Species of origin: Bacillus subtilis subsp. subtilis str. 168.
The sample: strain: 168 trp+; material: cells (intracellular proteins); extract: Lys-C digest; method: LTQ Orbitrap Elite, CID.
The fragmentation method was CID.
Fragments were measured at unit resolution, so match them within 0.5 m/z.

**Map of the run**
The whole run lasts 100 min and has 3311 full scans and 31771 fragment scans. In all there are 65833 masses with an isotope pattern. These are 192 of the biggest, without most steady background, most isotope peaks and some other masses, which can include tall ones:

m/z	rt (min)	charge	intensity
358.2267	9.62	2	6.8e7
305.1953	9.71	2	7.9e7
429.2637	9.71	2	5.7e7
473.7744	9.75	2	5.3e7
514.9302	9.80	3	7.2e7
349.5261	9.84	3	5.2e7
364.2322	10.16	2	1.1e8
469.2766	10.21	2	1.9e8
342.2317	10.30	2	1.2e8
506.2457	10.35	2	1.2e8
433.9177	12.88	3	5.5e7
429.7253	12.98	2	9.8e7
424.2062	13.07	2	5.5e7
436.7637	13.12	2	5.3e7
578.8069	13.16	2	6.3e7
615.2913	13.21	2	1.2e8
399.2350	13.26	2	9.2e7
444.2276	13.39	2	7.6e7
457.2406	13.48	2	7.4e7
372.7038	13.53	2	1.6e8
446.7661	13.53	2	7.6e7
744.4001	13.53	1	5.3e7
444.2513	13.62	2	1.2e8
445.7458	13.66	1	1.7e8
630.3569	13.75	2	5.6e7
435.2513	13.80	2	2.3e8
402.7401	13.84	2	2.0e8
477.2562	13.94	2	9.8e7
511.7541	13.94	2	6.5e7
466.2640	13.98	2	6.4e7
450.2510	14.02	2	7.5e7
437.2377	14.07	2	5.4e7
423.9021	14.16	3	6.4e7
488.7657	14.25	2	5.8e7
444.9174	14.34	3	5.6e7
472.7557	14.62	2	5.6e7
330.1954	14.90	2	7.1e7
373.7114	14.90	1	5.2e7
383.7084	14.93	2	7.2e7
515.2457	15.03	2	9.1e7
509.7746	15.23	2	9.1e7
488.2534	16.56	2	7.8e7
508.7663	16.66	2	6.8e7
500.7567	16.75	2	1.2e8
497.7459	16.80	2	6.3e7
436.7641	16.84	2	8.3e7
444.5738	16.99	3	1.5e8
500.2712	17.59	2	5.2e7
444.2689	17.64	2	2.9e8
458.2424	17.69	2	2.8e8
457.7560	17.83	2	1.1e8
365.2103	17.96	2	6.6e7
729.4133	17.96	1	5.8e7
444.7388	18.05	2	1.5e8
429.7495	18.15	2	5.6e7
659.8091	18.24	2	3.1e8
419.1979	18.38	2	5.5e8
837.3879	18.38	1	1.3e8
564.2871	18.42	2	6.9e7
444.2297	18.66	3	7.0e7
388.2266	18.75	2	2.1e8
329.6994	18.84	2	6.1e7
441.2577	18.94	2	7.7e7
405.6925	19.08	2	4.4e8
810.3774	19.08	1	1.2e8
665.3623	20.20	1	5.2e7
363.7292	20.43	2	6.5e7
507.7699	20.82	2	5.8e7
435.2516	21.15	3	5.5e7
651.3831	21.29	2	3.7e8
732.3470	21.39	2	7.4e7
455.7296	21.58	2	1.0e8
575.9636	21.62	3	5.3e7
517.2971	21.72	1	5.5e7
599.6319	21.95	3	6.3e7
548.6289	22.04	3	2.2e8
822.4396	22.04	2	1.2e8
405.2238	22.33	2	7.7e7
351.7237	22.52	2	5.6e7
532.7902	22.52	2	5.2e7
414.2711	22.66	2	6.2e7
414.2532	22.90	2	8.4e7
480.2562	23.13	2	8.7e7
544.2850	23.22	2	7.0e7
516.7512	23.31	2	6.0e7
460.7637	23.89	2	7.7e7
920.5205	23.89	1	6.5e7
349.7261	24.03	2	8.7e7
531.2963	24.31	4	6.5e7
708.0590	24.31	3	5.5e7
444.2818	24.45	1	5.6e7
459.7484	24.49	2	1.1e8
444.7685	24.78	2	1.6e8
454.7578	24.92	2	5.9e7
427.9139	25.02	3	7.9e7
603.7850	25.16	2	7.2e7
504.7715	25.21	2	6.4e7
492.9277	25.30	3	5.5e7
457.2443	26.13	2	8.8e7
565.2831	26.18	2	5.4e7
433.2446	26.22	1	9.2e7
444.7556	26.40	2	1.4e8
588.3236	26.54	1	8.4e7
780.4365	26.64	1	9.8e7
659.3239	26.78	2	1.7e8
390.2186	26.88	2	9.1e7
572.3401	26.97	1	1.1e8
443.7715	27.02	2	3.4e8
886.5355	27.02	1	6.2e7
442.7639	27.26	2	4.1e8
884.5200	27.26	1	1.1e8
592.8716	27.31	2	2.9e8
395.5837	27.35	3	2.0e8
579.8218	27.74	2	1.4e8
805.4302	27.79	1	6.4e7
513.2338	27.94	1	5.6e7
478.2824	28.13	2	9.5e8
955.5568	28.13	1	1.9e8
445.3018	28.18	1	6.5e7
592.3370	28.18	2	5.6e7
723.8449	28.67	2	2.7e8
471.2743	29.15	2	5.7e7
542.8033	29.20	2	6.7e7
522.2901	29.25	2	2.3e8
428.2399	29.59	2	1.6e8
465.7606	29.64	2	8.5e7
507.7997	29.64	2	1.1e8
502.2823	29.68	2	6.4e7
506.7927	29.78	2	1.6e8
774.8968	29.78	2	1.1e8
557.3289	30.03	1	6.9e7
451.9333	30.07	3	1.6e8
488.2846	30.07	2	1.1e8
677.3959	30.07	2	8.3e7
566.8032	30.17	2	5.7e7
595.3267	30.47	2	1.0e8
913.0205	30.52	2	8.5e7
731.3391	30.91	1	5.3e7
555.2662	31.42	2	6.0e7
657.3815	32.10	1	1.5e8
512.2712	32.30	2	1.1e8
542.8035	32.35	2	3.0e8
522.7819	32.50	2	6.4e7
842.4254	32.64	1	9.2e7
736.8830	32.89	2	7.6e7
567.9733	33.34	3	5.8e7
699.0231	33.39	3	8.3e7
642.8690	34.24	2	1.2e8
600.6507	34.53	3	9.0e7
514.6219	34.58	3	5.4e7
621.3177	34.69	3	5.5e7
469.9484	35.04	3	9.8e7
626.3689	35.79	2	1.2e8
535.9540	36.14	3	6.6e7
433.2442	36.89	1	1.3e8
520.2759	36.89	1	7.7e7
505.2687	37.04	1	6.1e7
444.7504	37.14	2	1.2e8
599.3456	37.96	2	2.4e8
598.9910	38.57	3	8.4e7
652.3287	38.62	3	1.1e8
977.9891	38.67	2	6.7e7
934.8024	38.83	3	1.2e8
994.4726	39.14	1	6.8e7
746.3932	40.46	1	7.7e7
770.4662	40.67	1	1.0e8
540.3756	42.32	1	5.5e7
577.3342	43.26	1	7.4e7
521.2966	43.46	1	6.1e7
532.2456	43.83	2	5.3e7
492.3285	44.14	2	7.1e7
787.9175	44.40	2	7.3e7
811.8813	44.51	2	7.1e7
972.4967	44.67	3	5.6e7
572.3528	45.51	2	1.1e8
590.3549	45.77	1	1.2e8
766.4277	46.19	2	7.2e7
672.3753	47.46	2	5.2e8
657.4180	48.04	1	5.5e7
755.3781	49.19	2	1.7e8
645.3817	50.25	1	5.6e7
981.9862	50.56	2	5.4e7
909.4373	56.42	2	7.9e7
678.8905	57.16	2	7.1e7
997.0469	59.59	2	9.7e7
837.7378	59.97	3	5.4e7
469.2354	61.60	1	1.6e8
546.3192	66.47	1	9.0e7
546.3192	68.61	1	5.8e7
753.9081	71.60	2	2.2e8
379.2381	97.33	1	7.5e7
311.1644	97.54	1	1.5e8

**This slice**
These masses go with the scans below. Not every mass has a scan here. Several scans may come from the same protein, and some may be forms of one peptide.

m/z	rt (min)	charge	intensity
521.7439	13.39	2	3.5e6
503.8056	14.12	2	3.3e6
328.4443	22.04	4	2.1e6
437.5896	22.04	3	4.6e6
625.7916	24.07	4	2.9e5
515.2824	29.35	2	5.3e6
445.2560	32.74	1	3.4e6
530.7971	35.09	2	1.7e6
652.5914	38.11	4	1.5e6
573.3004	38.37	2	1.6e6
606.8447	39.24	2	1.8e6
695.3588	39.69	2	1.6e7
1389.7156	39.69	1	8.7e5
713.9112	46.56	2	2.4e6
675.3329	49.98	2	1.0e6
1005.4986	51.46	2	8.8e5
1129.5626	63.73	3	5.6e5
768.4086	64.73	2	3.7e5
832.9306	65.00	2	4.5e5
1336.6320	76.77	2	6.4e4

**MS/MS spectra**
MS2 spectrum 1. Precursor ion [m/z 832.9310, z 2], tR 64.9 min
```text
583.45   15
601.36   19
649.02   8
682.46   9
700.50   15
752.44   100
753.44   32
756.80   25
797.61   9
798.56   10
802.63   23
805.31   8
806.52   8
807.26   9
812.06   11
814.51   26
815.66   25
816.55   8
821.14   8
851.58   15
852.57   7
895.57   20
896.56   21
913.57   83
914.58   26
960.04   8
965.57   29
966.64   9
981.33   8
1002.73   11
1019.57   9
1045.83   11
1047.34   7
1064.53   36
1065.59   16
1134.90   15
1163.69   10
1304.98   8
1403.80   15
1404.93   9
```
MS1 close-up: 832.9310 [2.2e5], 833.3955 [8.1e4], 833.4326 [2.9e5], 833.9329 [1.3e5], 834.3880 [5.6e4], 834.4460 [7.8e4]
ID: TETGLVVNVPFFVNE [firm]
Source protein: Elongation factor P (efp, P49778)
Labelled peaks: 583.45 = b6-H2O, 601.36 = b6, 682.46 = b7-H2O, 700.50 = b7, 752.44 = y6, 753.44 = y6 isotope, 814.51 = b8, 851.58 = y7, 852.57 = y7 isotope, 895.57 = b9-H2O, 896.56 = b9-NH3, 913.57 = b9, 914.58 = b9 isotope, 965.57 = y8, 966.64 = y8 isotope, 1064.53 = y9, 1065.59 = y9 isotope, 1163.69 = y10, 1403.80 = b13, 1404.93 = b13 isotope

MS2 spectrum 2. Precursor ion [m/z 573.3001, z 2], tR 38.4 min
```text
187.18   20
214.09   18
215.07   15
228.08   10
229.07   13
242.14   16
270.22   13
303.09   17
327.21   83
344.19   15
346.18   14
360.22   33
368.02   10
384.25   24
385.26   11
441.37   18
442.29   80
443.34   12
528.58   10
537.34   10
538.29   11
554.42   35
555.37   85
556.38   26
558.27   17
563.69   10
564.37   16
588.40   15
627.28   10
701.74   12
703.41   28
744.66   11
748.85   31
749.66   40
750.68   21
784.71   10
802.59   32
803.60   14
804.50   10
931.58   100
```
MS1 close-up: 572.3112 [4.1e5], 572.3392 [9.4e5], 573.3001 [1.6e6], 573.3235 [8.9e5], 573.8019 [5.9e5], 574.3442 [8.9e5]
ID: TIEVDGGIWR [fair]
Source protein: Elongation factor P (efp, P49778), if the peptide is right
Labelled peaks: 187.18 = a2, 344.19 = b3, 558.27 = b5, 564.37 = p-H2O++, 588.40 = y5, 703.41 = y6, 802.59 = y7, 803.60 = y7 isotope, 931.58 = y8

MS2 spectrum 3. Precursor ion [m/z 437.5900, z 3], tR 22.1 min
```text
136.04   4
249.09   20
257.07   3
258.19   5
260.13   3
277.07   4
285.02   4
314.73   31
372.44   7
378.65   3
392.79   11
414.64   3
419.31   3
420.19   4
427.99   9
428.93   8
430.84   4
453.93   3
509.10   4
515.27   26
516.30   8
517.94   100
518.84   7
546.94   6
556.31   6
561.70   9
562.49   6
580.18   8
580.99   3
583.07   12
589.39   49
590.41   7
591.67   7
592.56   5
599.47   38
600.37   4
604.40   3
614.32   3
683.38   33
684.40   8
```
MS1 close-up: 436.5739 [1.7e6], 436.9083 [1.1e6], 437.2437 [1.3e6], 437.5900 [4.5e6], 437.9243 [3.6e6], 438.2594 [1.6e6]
ID: ARIAGVDIPRDK [good]
Source protein: Small ribosomal subunit protein uS13 (rpsM, P20282)
Labelled peaks: 314.73 = y5++, 372.44 = y6++, 515.27 = y4, 516.30 = y4 isotope, 583.07 = b11++, 683.38 = b7, 684.40 = b7 isotope

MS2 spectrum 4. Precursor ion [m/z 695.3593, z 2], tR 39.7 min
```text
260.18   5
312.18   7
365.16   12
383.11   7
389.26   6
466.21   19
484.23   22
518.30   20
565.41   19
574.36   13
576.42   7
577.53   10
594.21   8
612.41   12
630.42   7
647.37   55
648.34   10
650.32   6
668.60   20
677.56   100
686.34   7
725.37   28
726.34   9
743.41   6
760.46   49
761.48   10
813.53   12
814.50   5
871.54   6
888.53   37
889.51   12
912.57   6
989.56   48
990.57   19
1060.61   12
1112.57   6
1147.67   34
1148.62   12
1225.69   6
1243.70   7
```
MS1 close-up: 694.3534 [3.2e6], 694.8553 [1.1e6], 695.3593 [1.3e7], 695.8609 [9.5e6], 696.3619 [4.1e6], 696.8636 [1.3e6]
ID: ELSATQIEEELK [firm]
Source protein: Elongation factor P (efp, P49778)
Labelled peaks: 260.18 = y2, 312.18 = b3-H2O, 383.11 = b4-H2O, 389.26 = y3, 484.23 = b5-H2O, 518.30 = y4, 565.41 = y10-H2O++, 574.36 = y10++, 612.41 = b6-H2O, 647.37 = y5, 648.34 = y5 isotope, 686.34 = p-H2O++, 725.37 = b7-H2O, 726.34 = b7-H2O isotope, 760.46 = y6, 761.48 = y6 isotope, 871.54 = y7-NH3, 888.53 = y7, 889.51 = y7 isotope, 989.56 = y8, 990.57 = y8 isotope, 1060.61 = y9, 1112.57 = b10-H2O, 1147.67 = y10, 1148.62 = y10 isotope, 1225.69 = b11-H2O

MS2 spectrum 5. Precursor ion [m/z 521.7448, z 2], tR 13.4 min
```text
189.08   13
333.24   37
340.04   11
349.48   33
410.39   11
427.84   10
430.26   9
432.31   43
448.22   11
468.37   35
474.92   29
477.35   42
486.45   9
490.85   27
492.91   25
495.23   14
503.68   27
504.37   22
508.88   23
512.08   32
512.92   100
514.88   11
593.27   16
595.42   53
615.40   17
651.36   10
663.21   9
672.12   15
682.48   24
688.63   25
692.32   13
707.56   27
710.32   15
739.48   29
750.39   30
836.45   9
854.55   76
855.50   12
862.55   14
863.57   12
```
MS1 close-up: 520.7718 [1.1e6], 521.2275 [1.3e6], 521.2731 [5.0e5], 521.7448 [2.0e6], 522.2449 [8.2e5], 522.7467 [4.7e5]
ID: TSDGSYVSRA [firm]
Source protein: Elongation factor P (efp, P49778)
Labelled peaks: 189.08 = b2, 333.24 = y3, 427.84 = y8++, 430.26 = b5-H2O, 432.31 = y4, 448.22 = b5, 477.35 = b9++, 512.92 = p-H2O++, 593.27 = b6-H2O, 595.42 = y5, 682.48 = y6, 692.32 = b7-H2O, 710.32 = b7, 739.48 = y7, 836.45 = y8-H2O, 854.55 = y8, 855.50 = y8 isotope

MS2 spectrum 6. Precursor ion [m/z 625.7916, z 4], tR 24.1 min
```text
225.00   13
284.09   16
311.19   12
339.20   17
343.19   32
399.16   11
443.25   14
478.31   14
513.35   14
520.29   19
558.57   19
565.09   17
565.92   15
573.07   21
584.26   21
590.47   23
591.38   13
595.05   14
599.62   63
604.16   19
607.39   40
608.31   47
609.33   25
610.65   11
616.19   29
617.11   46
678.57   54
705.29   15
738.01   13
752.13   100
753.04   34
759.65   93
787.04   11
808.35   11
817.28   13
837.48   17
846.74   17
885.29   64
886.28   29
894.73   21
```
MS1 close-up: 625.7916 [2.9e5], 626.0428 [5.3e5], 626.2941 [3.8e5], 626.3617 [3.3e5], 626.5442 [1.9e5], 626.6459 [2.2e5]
ID: SHYSEQPERLQFIGDENADHK [firm]
Source protein: Putative esterase YitV (yitV, P70948)
Labelled peaks: 225.00 = b2, 284.09 = y2, 399.16 = y3, 443.25 = y8++, 573.07 = y10++, 584.26 = y5, 590.47 = y15+++, 604.16 = b5, 678.57 = b11++, 705.29 = y18+++, 752.13 = b12++, 759.65 = y19+++, 808.35 = b13++, 885.29 = y8, 886.28 = y8 isotope, 894.73 = b15++

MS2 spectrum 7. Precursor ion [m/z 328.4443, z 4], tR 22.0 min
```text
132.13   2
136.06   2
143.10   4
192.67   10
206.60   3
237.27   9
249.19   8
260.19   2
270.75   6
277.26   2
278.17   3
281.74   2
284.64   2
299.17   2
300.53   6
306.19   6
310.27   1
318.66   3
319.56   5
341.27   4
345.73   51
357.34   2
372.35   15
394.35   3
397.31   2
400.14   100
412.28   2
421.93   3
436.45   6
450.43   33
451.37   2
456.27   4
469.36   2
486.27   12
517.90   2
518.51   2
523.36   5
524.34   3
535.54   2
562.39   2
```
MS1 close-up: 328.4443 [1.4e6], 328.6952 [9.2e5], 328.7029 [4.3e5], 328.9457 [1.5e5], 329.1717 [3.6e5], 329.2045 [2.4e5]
ID: ARIAGVDIPRDK [good]
Source protein: Small ribosomal subunit protein uS13 (rpsM, P20282)
Labelled peaks: 284.64 = b6++, 341.27 = b3, 372.35 = y6++, 394.35 = b4-H2O, 400.14 = y3-H2O, 412.28 = b4, 421.93 = y7++, 450.43 = y8++, 469.36 = b5

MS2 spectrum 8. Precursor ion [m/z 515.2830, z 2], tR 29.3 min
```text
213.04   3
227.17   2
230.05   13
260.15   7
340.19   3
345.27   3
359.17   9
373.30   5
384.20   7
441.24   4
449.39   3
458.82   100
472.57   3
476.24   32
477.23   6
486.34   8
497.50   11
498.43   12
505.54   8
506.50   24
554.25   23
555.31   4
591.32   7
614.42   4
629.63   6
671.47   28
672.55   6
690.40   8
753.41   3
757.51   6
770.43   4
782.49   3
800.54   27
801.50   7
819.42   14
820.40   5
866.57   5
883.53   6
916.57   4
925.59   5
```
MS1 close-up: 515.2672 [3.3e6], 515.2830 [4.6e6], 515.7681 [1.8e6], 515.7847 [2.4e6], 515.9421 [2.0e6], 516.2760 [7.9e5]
ID: NDEGQLLLK [firm]
Source protein: Membrane-bound protein LytA (lytA, Q02112)
Labelled peaks: 213.04 = b2-NH3, 230.05 = b2, 260.15 = y2, 359.17 = b3, 373.30 = y3, 486.34 = y4, 506.50 = p-H2O++, 614.42 = y5, 671.47 = y6, 672.55 = y6 isotope, 753.41 = b7-NH3, 770.43 = b7, 782.49 = y7-H2O, 800.54 = y7, 801.50 = y7 isotope, 866.57 = b8-NH3, 883.53 = b8

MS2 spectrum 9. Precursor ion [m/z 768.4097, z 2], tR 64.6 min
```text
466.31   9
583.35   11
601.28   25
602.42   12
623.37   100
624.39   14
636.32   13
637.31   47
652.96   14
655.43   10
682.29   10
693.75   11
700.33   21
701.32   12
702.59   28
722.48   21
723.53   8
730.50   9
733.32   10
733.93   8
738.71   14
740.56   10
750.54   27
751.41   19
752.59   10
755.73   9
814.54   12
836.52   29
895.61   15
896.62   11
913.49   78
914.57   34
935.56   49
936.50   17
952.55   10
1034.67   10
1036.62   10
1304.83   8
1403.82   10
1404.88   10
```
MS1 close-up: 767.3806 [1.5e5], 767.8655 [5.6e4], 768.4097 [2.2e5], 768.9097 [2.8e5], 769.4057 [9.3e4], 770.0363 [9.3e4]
Against scan 1, this peptide measures about 129.04 Da lighter. Shared peaks include that scan's b6, b7, b8, b9 and b13. Shifted by that mass: scan 1's y6 to 623.37 (y5 here), y7 to 722.48 (y6 here), y8 to 836.52 (y7 here), y9 to 935.56 (y8 here), y10 to 1034.67 (y9 here).
ID: TETGLVVNVPFFVN [firm]
Source protein: Elongation factor P (efp, P49778)
Labelled peaks: 583.35 = b6-H2O, 601.28 = b6, 602.42 = b6 isotope, 623.37 = y5, 624.39 = y5 isotope, 682.29 = b7-H2O, 700.33 = b7, 701.32 = b7 isotope, 722.48 = y6, 723.53 = y6 isotope, 814.54 = b8, 836.52 = y7, 895.61 = b9-H2O, 913.49 = b9, 914.57 = b9 isotope, 935.56 = y8, 936.50 = y8 isotope, 1034.67 = y9, 1304.83 = b12, 1403.82 = b13, 1404.88 = b13 isotope

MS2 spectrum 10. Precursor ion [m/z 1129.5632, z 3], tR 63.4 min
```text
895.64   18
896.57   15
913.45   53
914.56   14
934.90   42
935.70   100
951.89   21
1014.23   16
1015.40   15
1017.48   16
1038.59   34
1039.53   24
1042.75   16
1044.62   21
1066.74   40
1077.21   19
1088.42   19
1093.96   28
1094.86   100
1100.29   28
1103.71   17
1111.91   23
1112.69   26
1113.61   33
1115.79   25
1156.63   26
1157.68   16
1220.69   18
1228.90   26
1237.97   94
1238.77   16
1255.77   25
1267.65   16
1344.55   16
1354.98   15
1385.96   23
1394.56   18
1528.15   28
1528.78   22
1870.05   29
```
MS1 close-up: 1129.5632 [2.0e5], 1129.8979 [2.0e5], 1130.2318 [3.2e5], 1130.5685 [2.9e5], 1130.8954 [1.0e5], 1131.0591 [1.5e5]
ID: TETGLVVNVPFFVNEGDTLVVNTSDGSYVSRA [good]
Source protein: Elongation factor P (efp, P49778)
Labelled peaks: 895.64 = b9-H2O, 913.45 = b9, 914.56 = b9 isotope, 935.70 = y18++, 1017.48 = b19++, 1066.74 = b20++, 1115.79 = y21++, 1156.63 = y11, 1228.90 = y23-H2O++, 1237.97 = y23++, 1255.77 = y12, 1344.55 = y25++ or b26-H2O++, 1354.98 = y13, 1385.96 = b13-H2O, 1528.15 = b29++ or y29++, 1870.05 = y18

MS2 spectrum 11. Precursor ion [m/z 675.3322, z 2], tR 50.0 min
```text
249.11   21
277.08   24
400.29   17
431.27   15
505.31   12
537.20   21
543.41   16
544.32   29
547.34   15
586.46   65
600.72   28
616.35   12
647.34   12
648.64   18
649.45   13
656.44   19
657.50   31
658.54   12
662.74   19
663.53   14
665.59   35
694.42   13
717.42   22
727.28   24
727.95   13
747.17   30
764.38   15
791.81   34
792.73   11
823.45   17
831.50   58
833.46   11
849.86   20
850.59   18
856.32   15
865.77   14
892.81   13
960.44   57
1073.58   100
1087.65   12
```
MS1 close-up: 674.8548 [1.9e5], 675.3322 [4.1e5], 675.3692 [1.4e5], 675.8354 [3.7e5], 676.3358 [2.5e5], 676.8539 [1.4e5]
ID: YLLENMSVHIM [firm]
Source protein: Elongation factor P (efp, P49778)
Labelled peaks: 249.11 = a2, 277.08 = b2, 400.29 = y3, 544.32 = b9++, 586.46 = y5, 616.35 = b5-NH3, 717.42 = y6, 764.38 = b6, 823.45 = a7, 831.50 = y7, 833.46 = b7-H2O, 960.44 = y8, 1073.58 = y9, 1087.65 = b9

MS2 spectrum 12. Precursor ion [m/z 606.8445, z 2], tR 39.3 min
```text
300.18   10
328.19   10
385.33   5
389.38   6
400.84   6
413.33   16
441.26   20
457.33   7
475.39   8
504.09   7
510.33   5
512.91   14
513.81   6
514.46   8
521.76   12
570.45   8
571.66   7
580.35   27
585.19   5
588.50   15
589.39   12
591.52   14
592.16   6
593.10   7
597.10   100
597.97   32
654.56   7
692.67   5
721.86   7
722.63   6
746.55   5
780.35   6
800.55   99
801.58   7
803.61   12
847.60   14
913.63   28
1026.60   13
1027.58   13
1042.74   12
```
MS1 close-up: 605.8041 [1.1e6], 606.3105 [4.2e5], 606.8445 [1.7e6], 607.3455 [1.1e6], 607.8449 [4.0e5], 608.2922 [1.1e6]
ID: GIELPNTVELK [firm]
Source protein: Elongation factor P (efp, P49778)
Labelled peaks: 300.18 = b3, 385.33 = a4, 389.38 = y3, 400.84 = y7++, 413.33 = b4, 457.33 = y8++, 510.33 = b5, 512.91 = y9-H2O++, 521.76 = y9++, 589.39 = y5, 800.55 = y7, 801.58 = y7 isotope, 913.63 = y8, 1042.74 = y9

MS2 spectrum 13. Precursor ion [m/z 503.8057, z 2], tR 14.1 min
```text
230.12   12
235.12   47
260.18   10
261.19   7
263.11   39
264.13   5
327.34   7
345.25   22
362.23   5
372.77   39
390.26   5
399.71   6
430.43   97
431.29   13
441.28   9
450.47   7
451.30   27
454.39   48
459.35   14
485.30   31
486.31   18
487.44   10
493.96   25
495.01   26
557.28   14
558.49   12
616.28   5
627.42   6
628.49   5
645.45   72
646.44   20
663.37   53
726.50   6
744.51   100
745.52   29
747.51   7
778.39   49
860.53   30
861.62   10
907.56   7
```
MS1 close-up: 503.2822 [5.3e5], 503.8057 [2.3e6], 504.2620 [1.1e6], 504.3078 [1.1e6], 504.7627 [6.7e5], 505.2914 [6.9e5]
ID: VYVSARALK [firm]
Source protein: Large ribosomal subunit protein bL28 (rpmB, P37807)
Labelled peaks: 235.12 = a2, 260.18 = y2, 263.11 = b2, 362.23 = b3, 372.77 = y7++, 454.39 = y8++, 495.01 = p-H2O++, 627.42 = y6-H2O, 645.45 = y6, 646.44 = y6 isotope, 726.50 = y7-H2O, 744.51 = y7, 745.52 = y7 isotope, 747.51 = b7, 860.53 = b8, 861.62 = b8 isotope, 907.56 = y8

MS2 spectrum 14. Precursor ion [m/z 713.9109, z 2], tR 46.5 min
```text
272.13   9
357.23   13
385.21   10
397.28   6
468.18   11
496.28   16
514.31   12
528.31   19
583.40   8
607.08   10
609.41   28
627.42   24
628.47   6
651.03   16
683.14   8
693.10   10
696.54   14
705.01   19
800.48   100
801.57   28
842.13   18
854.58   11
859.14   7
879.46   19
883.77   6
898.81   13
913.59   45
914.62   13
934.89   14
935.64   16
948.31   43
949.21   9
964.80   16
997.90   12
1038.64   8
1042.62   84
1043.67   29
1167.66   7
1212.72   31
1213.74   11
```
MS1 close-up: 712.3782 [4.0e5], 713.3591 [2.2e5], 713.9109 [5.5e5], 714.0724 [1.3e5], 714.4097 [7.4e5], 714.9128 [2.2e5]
Against scan 12, the neutral mass is about 214.13 Da heavier. Shared peaks include scan 12's y7, y8 and y9. Moved by the same mass: scan 12's b3 to 514.31 (b5 here), b4 to 627.42 (b6 here).
ID: TLGIELPNTVELK [firm]
Source protein: Elongation factor P (efp, P49778)
Labelled peaks: 272.13 = b3, 357.23 = a4, 385.21 = b4, 496.28 = b5-H2O, 514.31 = b5, 607.08 = y11++, 609.41 = b6-H2O, 627.42 = b6, 628.47 = b6 isotope, 705.01 = p-H2O++, 800.48 = y7, 801.57 = y7 isotope, 913.59 = y8, 914.62 = y8 isotope, 1038.64 = b10, 1042.62 = y9, 1043.67 = y9 isotope, 1167.66 = b11, 1212.72 = y11, 1213.74 = y11 isotope

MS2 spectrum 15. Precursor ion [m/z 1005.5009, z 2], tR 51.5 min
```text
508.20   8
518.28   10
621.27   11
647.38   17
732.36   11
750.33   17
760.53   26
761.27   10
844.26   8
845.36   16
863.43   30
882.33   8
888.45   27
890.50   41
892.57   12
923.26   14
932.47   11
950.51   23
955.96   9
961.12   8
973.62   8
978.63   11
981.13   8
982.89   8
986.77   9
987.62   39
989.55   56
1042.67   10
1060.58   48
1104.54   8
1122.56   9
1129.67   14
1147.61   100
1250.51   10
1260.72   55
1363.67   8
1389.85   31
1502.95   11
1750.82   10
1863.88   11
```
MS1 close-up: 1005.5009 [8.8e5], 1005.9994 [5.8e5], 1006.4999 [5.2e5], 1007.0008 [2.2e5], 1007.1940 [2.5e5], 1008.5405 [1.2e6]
Compared with scan 4, the neutral mass is about 620.28 Da heavier. The peaks in common include that scan's y4, y5, y6, y7, y8, y9 and y10.
ID: SYEQLELSATQIEEELK [firm]
Source protein: Elongation factor P (efp, P49778)
Labelled peaks: 508.20 = b4, 518.28 = y4, 621.27 = b5, 647.38 = y5, 732.36 = b6-H2O, 750.33 = b6, 760.53 = y6, 845.36 = b7-H2O, 863.43 = b7, 888.45 = y7, 932.47 = b8-H2O, 950.51 = b8, 989.55 = y8, 1060.58 = y9, 1104.54 = b10-H2O, 1122.56 = b10, 1129.67 = y10-H2O, 1147.61 = y10, 1250.51 = b11, 1260.72 = y11, 1363.67 = b12, 1389.85 = y12, 1502.95 = y13, 1750.82 = b15, 1863.88 = b16

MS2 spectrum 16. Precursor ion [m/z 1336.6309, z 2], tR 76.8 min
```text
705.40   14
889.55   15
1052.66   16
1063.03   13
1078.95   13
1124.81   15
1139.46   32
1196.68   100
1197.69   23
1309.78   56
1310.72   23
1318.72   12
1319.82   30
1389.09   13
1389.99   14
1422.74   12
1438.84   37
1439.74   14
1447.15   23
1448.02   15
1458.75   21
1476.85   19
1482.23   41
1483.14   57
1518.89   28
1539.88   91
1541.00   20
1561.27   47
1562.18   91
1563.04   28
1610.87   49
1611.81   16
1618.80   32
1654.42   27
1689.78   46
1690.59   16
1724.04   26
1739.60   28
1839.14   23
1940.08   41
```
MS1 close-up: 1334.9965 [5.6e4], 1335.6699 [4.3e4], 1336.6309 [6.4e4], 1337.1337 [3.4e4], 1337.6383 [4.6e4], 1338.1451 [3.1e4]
ID: GMSQDTITDLATEIGSYLANEVESK [firm]
Source protein: Uncharacterized protein YmfJ (ymfJ, O31768)
Labelled peaks: 705.40 = y6 or a7, 889.55 = y8, 1052.66 = y9, 1196.68 = y11, 1197.69 = y11 isotope, 1309.78 = y12, 1310.72 = y12 isotope, 1438.84 = y13, 1439.74 = y13 isotope, 1458.75 = b14-H2O, 1476.85 = b14, 1539.88 = y14, 1541.00 = y14 isotope, 1610.87 = y15, 1611.81 = y15 isotope, 1724.04 = y16, 1839.14 = y17, 1940.08 = y18

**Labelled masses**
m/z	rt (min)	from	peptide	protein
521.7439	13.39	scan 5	TSDGSYVSRA	efp
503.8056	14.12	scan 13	VYVSARALK	rpmB
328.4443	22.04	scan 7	ARIAGVDIPRDK	rpsM
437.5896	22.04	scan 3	ARIAGVDIPRDK	rpsM
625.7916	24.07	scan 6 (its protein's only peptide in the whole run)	SHYSEQPERLQFIGDENADHK	yitV (rests on one peptide)
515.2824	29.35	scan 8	NDEGQLLLK	lytA
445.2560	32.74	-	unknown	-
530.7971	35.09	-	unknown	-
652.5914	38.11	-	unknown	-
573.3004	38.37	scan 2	TIEVDGGIWR (uncertain)	efp, if the peptide is right
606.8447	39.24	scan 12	GIELPNTVELK	efp
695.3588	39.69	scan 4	ELSATQIEEELK	efp
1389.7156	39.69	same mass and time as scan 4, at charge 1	ELSATQIEEELK	efp
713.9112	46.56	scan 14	TLGIELPNTVELK	efp
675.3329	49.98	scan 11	YLLENMSVHIM	efp
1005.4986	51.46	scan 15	SYEQLELSATQIEEELK	efp
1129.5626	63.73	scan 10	TETGLVVNVPFFVNEGDTLVVNTSDGSYVSRA	efp
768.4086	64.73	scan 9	TETGLVVNVPFFVN	efp
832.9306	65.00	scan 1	TETGLVVNVPFFVNE	efp
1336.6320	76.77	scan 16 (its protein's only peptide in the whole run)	GMSQDTITDLATEIGSYLANEVESK	ymfJ (rests on one peptide)

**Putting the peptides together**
- Scans 1, 4, 5, 9, 10, 11, 12, 14 and 15: 9 peptides of Elongation factor P (efp, P49778). These scans cover residues 87-114, 120-132 and 154-185 of its 185 residues. Scan 2 may belong here too.